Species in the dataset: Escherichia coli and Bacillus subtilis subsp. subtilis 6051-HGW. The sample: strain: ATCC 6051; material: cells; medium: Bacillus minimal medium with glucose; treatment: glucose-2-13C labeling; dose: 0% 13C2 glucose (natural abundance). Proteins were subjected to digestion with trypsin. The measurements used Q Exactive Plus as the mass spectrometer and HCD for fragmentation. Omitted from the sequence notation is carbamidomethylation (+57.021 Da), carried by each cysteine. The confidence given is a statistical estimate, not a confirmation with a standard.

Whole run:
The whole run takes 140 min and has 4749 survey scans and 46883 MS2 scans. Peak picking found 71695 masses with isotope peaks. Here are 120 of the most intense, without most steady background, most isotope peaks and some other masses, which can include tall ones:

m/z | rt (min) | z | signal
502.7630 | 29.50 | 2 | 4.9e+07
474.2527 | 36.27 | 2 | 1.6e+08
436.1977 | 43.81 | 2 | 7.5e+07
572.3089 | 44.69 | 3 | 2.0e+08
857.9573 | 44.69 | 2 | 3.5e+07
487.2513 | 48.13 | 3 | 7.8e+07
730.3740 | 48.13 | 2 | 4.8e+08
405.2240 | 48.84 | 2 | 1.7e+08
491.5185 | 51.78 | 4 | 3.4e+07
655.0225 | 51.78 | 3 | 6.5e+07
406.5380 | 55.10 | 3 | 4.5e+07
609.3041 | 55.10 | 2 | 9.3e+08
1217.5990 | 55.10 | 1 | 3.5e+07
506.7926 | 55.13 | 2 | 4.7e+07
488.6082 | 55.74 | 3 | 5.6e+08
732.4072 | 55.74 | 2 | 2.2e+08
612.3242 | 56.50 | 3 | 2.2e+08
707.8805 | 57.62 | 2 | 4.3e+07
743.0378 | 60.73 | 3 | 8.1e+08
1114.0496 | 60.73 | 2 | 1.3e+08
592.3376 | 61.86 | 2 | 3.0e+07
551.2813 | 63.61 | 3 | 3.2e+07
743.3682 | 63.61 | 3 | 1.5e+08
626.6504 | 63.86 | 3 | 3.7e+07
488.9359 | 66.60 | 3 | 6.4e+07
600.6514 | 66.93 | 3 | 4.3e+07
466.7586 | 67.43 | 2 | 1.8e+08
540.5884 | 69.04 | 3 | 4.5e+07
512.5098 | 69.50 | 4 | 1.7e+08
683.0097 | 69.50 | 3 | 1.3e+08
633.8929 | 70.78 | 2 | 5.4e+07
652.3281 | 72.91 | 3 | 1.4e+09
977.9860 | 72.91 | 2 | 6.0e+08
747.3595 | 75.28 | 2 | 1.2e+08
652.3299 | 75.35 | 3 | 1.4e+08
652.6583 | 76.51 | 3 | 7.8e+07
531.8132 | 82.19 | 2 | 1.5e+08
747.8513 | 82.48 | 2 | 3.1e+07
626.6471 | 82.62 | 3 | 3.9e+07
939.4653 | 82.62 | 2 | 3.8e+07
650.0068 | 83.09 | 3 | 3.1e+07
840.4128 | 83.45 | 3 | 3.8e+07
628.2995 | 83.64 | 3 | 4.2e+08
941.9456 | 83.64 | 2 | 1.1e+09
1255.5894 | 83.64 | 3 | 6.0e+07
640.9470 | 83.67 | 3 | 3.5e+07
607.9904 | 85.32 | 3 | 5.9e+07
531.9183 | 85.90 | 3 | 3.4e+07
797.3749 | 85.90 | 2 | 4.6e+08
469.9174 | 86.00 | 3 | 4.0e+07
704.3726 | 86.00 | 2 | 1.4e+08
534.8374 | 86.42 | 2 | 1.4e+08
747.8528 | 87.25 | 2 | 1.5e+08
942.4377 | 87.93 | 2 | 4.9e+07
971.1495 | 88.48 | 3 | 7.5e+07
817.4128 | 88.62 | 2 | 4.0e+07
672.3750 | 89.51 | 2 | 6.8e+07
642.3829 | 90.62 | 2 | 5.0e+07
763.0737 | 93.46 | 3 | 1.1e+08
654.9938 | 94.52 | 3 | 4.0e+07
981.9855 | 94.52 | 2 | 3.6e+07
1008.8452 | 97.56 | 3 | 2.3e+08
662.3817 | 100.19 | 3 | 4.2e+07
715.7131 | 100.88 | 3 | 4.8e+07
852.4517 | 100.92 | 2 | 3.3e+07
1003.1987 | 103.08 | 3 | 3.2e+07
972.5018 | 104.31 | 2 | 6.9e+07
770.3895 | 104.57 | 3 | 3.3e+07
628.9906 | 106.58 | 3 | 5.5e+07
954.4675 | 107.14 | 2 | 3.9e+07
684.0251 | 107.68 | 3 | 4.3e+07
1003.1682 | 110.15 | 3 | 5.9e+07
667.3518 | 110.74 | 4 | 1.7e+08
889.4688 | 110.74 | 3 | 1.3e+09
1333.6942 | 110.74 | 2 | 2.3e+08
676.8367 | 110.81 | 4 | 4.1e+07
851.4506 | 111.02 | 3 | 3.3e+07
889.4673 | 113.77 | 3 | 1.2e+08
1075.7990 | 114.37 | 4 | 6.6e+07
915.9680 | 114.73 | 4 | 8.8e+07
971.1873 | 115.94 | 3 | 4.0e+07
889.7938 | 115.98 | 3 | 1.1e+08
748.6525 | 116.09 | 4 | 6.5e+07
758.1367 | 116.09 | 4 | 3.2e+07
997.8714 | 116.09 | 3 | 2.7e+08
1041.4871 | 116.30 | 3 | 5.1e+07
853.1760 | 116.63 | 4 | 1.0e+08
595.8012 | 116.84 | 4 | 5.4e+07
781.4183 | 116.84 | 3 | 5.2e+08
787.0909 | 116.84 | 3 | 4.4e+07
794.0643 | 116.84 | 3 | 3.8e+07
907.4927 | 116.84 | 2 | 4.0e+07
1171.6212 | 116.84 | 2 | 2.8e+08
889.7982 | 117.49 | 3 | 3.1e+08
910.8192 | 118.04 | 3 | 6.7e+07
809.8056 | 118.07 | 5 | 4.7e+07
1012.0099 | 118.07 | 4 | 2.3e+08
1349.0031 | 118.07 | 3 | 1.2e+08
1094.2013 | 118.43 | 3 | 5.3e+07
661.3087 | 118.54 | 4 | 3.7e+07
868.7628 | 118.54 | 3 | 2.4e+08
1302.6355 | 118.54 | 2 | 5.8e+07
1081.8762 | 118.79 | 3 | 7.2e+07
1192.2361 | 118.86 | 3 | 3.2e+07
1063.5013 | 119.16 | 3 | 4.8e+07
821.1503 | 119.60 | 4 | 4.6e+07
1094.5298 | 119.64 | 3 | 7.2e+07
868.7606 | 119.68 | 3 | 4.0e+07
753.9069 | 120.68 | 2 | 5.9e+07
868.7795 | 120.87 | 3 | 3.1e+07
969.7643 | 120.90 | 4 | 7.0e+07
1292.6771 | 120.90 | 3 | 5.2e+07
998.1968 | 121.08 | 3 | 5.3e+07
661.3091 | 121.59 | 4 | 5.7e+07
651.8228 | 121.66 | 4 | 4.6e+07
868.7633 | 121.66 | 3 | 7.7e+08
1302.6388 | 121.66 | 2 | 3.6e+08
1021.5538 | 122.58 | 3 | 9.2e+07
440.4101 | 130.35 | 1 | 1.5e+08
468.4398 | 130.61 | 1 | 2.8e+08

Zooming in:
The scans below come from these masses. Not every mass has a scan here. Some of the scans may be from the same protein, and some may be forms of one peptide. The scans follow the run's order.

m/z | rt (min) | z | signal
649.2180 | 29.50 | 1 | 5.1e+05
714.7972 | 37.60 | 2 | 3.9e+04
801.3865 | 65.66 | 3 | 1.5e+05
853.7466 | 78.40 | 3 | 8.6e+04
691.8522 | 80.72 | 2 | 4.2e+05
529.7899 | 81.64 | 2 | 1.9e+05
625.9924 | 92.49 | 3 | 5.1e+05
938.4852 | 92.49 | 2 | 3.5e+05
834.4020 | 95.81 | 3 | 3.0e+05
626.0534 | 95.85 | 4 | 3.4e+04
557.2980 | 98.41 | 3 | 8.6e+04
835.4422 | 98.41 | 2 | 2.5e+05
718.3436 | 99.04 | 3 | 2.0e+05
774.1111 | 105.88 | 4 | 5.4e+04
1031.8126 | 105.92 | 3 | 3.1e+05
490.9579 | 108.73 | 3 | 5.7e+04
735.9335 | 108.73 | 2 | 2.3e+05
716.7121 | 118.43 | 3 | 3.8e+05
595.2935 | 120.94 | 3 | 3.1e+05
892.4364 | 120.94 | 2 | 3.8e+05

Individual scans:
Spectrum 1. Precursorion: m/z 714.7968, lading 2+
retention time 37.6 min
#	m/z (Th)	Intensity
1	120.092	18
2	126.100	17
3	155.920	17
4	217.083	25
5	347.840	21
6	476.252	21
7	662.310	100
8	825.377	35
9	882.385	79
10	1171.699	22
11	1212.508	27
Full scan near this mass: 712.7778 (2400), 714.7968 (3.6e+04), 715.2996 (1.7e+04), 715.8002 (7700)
Ranking:
1. SENDTGYGETAER (90%)
Protein: Uncharacterized protein YqjZ (yqjZ, P54563)
Fragment ions: y4 476.25 | y6 662.31 | y7 825.38 | y8 882.39 | y11 1212.51 | b2 217.08

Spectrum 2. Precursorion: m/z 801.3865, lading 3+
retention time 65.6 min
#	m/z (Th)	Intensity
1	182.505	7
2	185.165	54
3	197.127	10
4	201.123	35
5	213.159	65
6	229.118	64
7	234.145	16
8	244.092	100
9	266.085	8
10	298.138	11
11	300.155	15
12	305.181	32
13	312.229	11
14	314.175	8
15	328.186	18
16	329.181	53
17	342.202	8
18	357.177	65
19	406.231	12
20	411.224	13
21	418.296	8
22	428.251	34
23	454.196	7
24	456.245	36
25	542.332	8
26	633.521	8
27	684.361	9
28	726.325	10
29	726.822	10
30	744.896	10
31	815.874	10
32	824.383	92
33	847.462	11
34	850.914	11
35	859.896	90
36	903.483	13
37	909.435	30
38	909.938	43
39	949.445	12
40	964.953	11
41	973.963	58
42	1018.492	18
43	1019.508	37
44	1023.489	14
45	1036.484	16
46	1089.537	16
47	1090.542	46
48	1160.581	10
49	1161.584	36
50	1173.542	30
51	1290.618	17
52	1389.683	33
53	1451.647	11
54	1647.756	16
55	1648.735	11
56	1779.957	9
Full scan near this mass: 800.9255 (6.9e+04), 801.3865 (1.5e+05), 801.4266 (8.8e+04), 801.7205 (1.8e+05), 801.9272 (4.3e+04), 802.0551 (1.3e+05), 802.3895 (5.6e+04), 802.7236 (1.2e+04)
Ranking:
1. GADLVEVAPVYDHSEQTANTASK (99%)
Protein: Agmatinase (speB, P70999)
Fragment ions: y2 234.15 | y3 305.18 | y4 406.23 | y9 949.45 | y10 1036.48 | y11 1173.54 | y13 1451.65 | y13(2+) 726.33 | y15 1647.76 | y15(2+) 824.38 | y16(2+) 859.90 | y17(2+) 909.44 | y18(2+) 973.96 | y19(2+) 1023.49 | b3 244.09 | b4 357.18 | b5 456.25 | b7 684.36 | y10-H2O 1018.49 | y15-NH3(2+) 815.87 | y18-H2O(2+) 964.95 | a4 329.18 | a5 428.25 | int. LV-CO 185.17 | int. PV 197.13 | int. DL-CO 201.12 | int. LV 213.16 | int. DL 229.12 | int. ADL 300.16 | int. DLV 328.19 | int. LVE 342.20 | y13(2+) isotope 726.82 | y17(2+) isotope 909.94

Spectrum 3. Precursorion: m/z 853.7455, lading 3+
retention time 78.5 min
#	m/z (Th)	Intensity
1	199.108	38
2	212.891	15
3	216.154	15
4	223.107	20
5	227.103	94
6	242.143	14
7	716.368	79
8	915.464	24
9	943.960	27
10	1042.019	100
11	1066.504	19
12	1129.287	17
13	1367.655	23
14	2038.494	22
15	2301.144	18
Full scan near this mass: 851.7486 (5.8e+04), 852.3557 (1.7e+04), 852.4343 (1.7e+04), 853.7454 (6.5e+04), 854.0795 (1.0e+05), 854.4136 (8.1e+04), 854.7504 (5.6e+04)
Ranking:
1. YSPEPVGDYFAGPNHVLPTNGTAR (60%)
2. other (40%)
Protein: Histidinol dehydrogenase (hisD, O34651), if the peptide is right
Fragment ions: y7 716.37 | y17(2+) 915.46 | y18(2+) 943.96 | y20(2+) 1042.02 | a2 223.11 | int. PT 199.11 | int. PE 227.10

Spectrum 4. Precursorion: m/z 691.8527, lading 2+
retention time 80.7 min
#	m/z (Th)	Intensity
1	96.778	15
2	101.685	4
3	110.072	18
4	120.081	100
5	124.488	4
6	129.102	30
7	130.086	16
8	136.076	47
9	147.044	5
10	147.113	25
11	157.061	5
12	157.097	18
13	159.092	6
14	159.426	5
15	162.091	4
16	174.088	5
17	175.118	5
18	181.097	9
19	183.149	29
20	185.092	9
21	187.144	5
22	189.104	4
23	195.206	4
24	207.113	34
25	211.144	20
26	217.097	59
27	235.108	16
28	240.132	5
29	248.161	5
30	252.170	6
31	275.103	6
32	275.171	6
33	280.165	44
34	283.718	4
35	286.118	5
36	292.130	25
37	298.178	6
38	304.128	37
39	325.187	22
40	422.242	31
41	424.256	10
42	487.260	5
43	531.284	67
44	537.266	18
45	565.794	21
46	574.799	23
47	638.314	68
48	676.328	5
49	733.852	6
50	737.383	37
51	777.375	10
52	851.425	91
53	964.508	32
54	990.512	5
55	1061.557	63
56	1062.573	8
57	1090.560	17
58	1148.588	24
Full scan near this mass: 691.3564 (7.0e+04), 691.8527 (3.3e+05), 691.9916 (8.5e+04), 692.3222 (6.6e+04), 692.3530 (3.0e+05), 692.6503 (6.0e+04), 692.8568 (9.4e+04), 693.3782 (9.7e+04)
Ranking:
1. FSSPLNVTDFQK (99%)
Protein: Histidinol dehydrogenase (hisD, O34651)
Fragment ions: y1 147.11 | y2 275.17 | y3 422.24 | y4 537.27 | y5 638.31 | y6 737.38 | y7 851.43 | y8 964.51 | y9 1061.56 | y9(2+) 531.28 | y10 1148.59 | y10(2+) 574.80 | b2 235.11 | y1-H2O 129.10 | y1-NH3 130.09 | y10-H2O(2+) 565.79 | b2-H2O 217.10 | b3-H2O 304.13 | a2 207.11 | int. SP-CO 157.10 | int. PL-CO 183.15 | int. SP 185.09 | int. PL 211.14 | int. SPL-H2O 280.17 | int. SPL 298.18 | int. PLN 325.19 | int. PLNV 424.26 | F immonium 120.08

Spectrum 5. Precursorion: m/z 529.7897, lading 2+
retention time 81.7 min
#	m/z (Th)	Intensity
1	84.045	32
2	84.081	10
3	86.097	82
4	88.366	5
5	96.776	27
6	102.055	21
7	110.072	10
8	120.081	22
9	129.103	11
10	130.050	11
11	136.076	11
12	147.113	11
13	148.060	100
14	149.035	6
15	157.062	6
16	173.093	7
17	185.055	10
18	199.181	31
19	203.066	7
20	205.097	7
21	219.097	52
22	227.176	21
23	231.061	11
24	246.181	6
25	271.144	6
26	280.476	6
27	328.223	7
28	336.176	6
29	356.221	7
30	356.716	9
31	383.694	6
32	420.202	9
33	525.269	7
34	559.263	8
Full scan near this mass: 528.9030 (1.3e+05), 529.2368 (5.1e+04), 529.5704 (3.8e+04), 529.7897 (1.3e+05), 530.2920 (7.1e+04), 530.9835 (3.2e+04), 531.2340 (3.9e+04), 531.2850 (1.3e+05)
Ranking:
1. LLTALEAGAAE (90%)
Protein: Probable flagellar assembly protein FliH (fliH, P23449)
Fragment ions: y1 148.06 | y2 219.10 | b2 227.18 | b3 328.22 | y1-H2O 130.05 | a2 199.18 | int. TA 173.09 | E-H2O immonium 84.05 | L/I immonium 86.10 | E immonium 102.06

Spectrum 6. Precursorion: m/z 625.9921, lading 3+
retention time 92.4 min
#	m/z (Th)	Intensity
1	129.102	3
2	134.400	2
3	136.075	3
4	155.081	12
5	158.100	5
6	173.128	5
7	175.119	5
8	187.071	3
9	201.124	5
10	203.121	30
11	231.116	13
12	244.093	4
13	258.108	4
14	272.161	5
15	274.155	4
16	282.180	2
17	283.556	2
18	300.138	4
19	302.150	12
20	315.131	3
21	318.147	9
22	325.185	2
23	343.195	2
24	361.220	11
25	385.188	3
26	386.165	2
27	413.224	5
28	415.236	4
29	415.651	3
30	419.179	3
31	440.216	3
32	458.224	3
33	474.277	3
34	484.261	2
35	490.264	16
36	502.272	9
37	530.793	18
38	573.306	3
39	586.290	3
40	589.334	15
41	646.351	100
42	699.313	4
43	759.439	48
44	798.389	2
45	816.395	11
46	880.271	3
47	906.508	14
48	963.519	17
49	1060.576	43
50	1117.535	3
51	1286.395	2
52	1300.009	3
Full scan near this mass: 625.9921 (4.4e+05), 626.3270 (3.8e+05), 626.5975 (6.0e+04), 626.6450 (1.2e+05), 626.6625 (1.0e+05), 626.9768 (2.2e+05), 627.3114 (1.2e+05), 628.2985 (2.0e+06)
Ranking:
1. MVSLAADQPGFLGVESVR (99%)
Protein: Uncharacterized protein YqjZ (yqjZ, P54563)
Fragment ions: y1 175.12 | y3 361.22 | y4 490.26 | y5 589.33 | y6 646.35 | y7 759.44 | y8 906.51 | y9 963.52 | y10 1060.58 | y10(2+) 530.79 | b2 231.12 | b3 318.15 | b5 502.27 | b6 573.31 | b8 816.40 | b11 1117.54 | b3-H2O 300.14 | b4-H2O 413.22 | b5-H2O 484.26 | b8-H2O 798.39 | a2 203.12 | a5 474.28 | int. PG 155.08 | int. SL-CO 173.13 | int. AD 187.07 | int. SL 201.12 | int. DQ 244.09 | int. AAD 258.11 | int. SLA 272.16 | int. PGF 302.15 | int. ADQ 315.13 | int. AADQ 386.17 | int. PGFL 415.24

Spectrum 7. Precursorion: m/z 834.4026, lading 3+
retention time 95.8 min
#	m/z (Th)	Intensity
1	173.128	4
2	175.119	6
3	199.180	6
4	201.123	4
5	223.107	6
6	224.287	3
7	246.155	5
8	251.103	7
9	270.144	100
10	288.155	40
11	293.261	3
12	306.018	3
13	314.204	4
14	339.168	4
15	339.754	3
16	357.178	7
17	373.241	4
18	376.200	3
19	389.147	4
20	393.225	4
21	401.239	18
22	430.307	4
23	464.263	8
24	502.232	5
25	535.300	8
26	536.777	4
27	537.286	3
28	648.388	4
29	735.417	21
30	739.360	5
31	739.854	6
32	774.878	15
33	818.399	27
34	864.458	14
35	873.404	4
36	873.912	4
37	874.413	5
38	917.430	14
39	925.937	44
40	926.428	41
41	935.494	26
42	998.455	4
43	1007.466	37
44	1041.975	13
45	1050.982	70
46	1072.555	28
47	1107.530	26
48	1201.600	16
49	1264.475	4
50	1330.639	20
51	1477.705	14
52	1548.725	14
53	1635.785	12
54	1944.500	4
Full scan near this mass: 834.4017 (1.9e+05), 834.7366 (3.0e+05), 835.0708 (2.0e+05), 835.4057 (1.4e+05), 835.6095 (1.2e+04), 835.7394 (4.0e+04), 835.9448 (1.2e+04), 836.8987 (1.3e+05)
Ranking:
1. SSIISYSQSAFEEHAESIAAFAR (99%)
Protein: Histidinol dehydrogenase (hisD, O34651)
Fragment ions: y1 175.12 | y2 246.16 | y3 393.23 | y4 464.26 | y5 535.30 | y6 648.39 | y7 735.42 | y8 864.46 | y9 935.49 | y10 1072.56 | y10(2+) 536.78 | y11 1201.60 | y12 1330.64 | y13 1477.71 | y13(2+) 739.36 | y14 1548.73 | y14(2+) 774.88 | y15 1635.79 | y15(2+) 818.40 | y17(2+) 925.94 | y18(2+) 1007.47 | y19(2+) 1050.98 | y20(2+) 1107.53 | b3 288.16 | b4 401.24 | y3-NH3 376.20 | y16-H2O(2+) 873.40 | y16-NH3(2+) 873.91 | y17-NH3(2+) 917.43 | y18-H2O(2+) 998.46 | y19-H2O(2+) 1041.98 | b3-H2O 270.14 | int. SI-CO 173.13 | int. SI 201.12 | int. SY-CO 223.11 | int. SY 251.10 | y16-NH3(2+) isotope 874.41

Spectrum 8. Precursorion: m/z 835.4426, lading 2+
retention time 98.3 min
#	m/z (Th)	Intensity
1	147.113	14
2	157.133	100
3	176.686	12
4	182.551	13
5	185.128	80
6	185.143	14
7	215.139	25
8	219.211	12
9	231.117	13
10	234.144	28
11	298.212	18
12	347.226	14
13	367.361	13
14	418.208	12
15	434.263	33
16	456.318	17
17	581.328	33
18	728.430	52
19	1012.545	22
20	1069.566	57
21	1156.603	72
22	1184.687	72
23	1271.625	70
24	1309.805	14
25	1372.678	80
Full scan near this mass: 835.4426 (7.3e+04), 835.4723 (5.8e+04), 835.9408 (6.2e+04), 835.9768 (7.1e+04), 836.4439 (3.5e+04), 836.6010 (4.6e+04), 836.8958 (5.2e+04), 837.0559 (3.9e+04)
Ranking:
1. AILTDSGGFQVFSLSK (99%)
Protein: Queuine tRNA-ribosyltransferase (tgt, O32053)
Fragment ions: y1 147.11 | y2 234.14 | y3 347.23 | y4 434.26 | y5 581.33 | y9 1012.55 | y10 1069.57 | y11 1156.60 | y12 1271.63 | y13 1372.68 | b2 185.13 | b3 298.21 | a2 157.13 | int. LT 215.14

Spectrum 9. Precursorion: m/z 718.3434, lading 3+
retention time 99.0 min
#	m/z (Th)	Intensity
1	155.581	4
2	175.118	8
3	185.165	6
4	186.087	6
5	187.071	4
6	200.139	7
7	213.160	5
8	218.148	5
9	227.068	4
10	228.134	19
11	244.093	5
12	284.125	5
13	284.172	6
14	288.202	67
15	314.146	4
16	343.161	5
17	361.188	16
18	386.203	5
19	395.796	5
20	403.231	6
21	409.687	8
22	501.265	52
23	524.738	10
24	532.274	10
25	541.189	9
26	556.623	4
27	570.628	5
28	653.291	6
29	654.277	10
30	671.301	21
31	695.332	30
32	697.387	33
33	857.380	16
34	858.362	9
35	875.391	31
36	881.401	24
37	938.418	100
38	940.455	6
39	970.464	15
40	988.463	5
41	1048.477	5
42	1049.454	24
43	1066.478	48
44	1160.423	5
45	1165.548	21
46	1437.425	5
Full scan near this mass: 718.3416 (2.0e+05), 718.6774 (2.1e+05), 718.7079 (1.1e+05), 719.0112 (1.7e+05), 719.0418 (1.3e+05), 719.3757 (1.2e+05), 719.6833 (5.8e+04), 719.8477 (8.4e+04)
Ranking:
1. QDEQGLFGIVQGGEYEDLR (99%)
Protein: Queuine tRNA-ribosyltransferase (tgt, O32053)
Fragment ions: y1 175.12 | y2 288.20 | y3 403.23 | y4 532.27 | y5 695.33 | y7 881.40 | y8 938.42 | y9 1066.48 | y10 1165.55 | b2 244.09 | b6 671.30 | b8 875.39 | b9 988.46 | y3-NH3 386.20 | y9-H2O 1048.48 | y9-NH3 1049.45 | y9-H2O(2+) 524.74 | b2-NH3 227.07 | b5-NH3 541.19 | b6-H2O 653.29 | b6-NH3 654.28 | b8-H2O 857.38 | b8-NH3 858.36 | b9-H2O 970.46 | int. IV-CO 185.17 | int. QG 186.09 | int. GE 187.07 | int. VQ-CO 200.14 | int. IV 213.16 | int. VQ 228.13

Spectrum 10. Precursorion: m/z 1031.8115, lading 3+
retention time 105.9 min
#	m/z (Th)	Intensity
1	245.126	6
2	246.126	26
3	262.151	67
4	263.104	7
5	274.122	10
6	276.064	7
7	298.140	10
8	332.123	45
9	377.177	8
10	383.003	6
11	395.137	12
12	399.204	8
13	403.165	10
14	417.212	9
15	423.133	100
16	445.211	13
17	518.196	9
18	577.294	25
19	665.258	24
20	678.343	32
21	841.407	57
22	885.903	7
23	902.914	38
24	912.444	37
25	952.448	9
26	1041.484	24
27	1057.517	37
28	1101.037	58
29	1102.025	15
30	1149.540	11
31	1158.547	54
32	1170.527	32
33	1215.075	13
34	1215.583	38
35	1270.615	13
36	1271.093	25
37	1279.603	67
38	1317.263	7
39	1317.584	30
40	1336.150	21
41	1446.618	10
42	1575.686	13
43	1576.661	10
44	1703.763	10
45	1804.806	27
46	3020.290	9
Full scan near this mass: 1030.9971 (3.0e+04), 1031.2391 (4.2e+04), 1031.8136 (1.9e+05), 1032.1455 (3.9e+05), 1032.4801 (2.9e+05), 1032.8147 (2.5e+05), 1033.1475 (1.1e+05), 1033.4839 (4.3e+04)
Ranking:
1. FDCIEIDSPLVTKEEFEEAYTSLDSR (99%)
Protein: Histidinol dehydrogenase (hisD, O34651)
Fragment ions: y2 262.15 | y3 377.18 | y5 577.29 | y6 678.34 | y7 841.41 | y8 912.44 | y9 1041.48 | y10 1170.53 | y11 1317.58 | y13 1575.69 | y14 1703.76 | y15 1804.81 | y15(2+) 902.91 | y16(2+) 952.45 | y18(2+) 1057.52 | y19(2+) 1101.04 | y20(2+) 1158.55 | y21(2+) 1215.08 | y22(2+) 1279.60 | y23(2+) 1336.15 | b2 263.10 | b3 423.13 | b5 665.26 | y2-NH3 245.13 | y20-H2O(2+) 1149.54 | y22-H2O(2+) 1270.62 | y22-NH3(2+) 1271.09 | a3 395.14 | int. CI-CO 246.13 | int. CI 274.12 | int. DC 276.06 | int. CIE 403.17

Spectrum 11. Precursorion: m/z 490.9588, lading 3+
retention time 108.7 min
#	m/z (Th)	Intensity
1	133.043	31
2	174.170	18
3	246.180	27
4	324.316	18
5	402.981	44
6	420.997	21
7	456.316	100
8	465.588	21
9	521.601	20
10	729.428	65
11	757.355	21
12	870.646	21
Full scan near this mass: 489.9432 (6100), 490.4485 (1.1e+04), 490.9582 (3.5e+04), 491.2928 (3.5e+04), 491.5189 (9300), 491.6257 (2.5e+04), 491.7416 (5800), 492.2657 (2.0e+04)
Ranking:
1. LSVLSELCLPLVK (90%)
Protein: Ribosomal RNA small subunit methyltransferase G (rsmG, P25813)
Fragment ions: y2 246.18 | y4 456.32 | y6 729.43 | C(cam) immonium 133.04

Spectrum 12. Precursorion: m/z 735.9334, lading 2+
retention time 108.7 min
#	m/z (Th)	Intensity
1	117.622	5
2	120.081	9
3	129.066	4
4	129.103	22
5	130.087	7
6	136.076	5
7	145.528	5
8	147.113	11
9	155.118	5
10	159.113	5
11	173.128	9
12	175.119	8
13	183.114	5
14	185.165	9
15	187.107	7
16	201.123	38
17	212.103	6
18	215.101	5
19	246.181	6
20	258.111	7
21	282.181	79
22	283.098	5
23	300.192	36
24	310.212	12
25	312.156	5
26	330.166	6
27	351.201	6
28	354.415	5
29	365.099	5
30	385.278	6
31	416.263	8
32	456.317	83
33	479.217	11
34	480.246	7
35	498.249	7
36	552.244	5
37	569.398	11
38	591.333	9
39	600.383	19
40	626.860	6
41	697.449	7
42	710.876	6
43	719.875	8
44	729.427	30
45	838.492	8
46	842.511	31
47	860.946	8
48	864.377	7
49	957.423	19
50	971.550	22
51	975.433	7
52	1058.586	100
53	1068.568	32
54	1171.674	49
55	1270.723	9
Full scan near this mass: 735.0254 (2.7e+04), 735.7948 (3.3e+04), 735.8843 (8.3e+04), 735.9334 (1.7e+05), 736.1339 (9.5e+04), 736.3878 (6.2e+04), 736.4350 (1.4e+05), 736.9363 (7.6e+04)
Same neutral mass as scan 11, at another charge and at about the same time. Shared peaks include that scan's y2, y4 and y6.
Ranking:
1. LSVLSELCLPLVK (99%)
Protein: Ribosomal RNA small subunit methyltransferase G (rsmG, P25813)
Fragment ions: y1 147.11 | y2 246.18 | y4 456.32 | y5 569.40 | y6 729.43 | y7 842.51 | y8 971.55 | y9 1058.59 | y10 1171.67 | y11 1270.72 | b2 201.12 | b3 300.19 | y1-H2O 129.10 | y1-NH3 130.09 | y11-H2O(2+) 626.86 | b2-H2O 183.11 | b3-H2O 282.18 | a2 173.13 | int. SV-CO 159.11 | int. SV 187.11 | int. PLV 310.21 | int. LSE-H2O 312.16 | int. LSE 330.17

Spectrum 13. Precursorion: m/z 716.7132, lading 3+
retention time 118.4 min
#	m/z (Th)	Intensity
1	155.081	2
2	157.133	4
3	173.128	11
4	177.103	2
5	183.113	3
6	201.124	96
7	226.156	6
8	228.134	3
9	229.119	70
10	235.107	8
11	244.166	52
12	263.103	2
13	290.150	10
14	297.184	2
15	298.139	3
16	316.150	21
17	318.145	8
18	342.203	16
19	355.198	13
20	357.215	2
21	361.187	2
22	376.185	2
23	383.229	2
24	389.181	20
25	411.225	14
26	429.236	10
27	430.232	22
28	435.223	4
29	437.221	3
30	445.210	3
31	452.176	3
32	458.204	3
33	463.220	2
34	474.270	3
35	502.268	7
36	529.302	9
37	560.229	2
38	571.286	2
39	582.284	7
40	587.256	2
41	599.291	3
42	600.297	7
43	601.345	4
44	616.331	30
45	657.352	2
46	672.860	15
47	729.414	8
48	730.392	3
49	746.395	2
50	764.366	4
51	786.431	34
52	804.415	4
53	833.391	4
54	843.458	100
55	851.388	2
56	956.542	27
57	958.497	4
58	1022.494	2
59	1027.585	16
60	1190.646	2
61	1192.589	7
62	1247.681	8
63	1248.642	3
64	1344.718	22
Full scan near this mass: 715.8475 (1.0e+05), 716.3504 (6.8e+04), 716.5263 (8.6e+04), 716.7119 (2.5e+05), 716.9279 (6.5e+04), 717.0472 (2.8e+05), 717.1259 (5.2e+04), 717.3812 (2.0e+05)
Ranking:
1. DLISLDFPGYAIGGLSVGEPK (99%)
Protein: Queuine tRNA-ribosyltransferase (tgt, O32053)
Fragment ions: y2 244.17 | y4 430.23 | y5 529.30 | y6 616.33 | y7 729.41 | y8 786.43 | y9 843.46 | y10 956.54 | y11 1027.59 | y12 1190.65 | y13 1247.68 | y14 1344.72 | y14(2+) 672.86 | y15(2+) 746.40 | b2 229.12 | b3 342.20 | b4 429.24 | b6 657.35 | b7 804.42 | b9 958.50 | b11 1192.59 | y2-H2O 226.16 | y3-H2O 355.20 | b4-H2O 411.23 | a2 201.12 | int. PG 155.08 | int. IGG 228.13 | int. YA 235.11 | int. DF 263.10 | int. SLD-H2O 298.14 | int. SLD 316.15 | int. PGY 318.15 | int. GLSV 357.22 | int. LDF 376.19 | int. PGYA 389.18 | int. SLDF 463.22 | int. PGYAI 502.27

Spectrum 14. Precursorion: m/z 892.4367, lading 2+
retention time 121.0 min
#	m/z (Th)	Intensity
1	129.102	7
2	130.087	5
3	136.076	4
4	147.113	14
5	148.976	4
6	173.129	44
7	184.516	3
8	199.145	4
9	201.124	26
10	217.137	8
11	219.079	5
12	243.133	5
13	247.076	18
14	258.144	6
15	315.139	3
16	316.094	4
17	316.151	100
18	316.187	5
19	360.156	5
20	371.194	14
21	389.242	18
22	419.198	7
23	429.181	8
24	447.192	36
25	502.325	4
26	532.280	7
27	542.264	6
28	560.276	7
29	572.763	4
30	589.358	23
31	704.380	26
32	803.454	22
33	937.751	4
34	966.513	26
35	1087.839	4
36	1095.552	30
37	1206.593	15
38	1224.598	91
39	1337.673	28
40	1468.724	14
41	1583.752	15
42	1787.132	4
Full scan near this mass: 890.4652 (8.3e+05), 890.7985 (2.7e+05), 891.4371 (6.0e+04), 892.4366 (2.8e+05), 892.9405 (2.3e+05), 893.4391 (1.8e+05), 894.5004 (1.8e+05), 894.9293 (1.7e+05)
Ranking:
1. SLDMIEEYVDSILEK (99%)
Protein: Agmatinase (speB, P70999)
Fragment ions: y1 147.11 | y3 389.24 | y4 502.33 | y5 589.36 | y6 704.38 | y7 803.45 | y8 966.51 | y9 1095.55 | y10 1224.60 | y11 1337.67 | y12 1468.72 | y13 1583.75 | b2 201.12 | b3 316.15 | b4 447.19 | b5 560.28 | y1-H2O 129.10 | y1-NH3 130.09 | y2-H2O 258.14 | y10-H2O 1206.59 | b4-H2O 429.18 | b5-H2O 542.26 | a2 173.13 | a4 419.20 | a5 532.28 | int. DM-CO 219.08 | int. IE 243.13 | int. DM 247.08 | int. LDM 360.16 | Y immonium 136.08

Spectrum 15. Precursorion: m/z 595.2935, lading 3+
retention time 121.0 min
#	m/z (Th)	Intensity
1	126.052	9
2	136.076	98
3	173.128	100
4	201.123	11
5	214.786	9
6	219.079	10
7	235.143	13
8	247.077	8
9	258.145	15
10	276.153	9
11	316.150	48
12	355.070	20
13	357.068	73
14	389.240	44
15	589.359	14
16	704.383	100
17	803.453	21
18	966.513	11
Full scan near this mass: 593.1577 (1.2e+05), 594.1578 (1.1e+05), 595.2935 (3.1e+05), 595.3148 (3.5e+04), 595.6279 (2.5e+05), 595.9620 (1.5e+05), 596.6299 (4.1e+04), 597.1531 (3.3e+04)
Same neutral mass as scan 14, at another charge and at about the same time. Recurring here: that scan's b2, b3, y3, y5, y6, y7 and y8.
Ranking:
1. SLDMIEEYVDSILEK (99%)
Protein: Agmatinase (speB, P70999)
Fragment ions: y2 276.15 | y3 389.24 | y5 589.36 | y6 704.38 | y7 803.45 | y8 966.51 | b2 201.12 | b3 316.15 | y2-H2O 258.15 | a2 173.13 | int. DM-CO 219.08 | int. DM 247.08 | Y immonium 136.08

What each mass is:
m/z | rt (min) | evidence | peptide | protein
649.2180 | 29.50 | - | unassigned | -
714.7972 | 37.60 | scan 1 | SENDTGYGETAER | yqjZ
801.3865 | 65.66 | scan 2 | GADLVEVAPVYDHSEQTANTASK | speB
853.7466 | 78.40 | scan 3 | YSPEPVGDYFAGPNHVLPTNGTAR (uncertain) | hisD, if the peptide is right
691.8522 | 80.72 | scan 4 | FSSPLNVTDFQK | hisD
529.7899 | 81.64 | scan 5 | LLTALEAGAAE | fliH
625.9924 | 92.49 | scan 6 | MVSLAADQPGFLGVESVR | yqjZ
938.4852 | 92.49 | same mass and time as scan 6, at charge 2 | MVSLAADQPGFLGVESVR | yqjZ
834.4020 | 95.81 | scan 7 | SSIISYSQSAFEEHAESIAAFAR | hisD
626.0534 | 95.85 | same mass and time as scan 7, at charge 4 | SSIISYSQSAFEEHAESIAAFAR | hisD
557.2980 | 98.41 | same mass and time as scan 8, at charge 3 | AILTDSGGFQVFSLSK | tgt
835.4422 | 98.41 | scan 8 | AILTDSGGFQVFSLSK | tgt
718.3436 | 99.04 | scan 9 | QDEQGLFGIVQGGEYEDLR | tgt
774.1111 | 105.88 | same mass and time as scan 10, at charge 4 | FDCIEIDSPLVTKEEFEEAYTSLDSR | hisD
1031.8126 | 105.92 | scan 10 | FDCIEIDSPLVTKEEFEEAYTSLDSR | hisD
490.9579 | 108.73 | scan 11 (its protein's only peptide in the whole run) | LSVLSELCLPLVK | rsmG (rests on one peptide)
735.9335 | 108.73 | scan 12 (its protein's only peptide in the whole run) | LSVLSELCLPLVK | rsmG (rests on one peptide)
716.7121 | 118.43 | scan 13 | DLISLDFPGYAIGGLSVGEPK | tgt
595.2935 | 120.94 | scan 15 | SLDMIEEYVDSILEK | speB
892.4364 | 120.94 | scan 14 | SLDMIEEYVDSILEK | speB

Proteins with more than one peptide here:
- Scans 1 and 6: 2 peptides of Uncharacterized protein YqjZ (yqjZ, P54563). These scans cover residues 23-53 of its 114 residues.
- Scans 2, 14 and 15: 2 peptides of Agmatinase (speB, P70999). These scans cover residues 87-101 and 257-279 of its 290 residues.
- Scans 4, 7 and 10: 3 peptides of Histidinol dehydrogenase (hisD, O34651). These scans cover residues 51-76, 372-383 and 385-407 of its 427 residues. Scan 3 may belong here too.
- Scans 8, 9 and 13: 3 peptides of Queuine tRNA-ribosyltransferase (tgt, O32053). These scans cover residues 92-107, 183-201 and 207-227 of its 381 residues.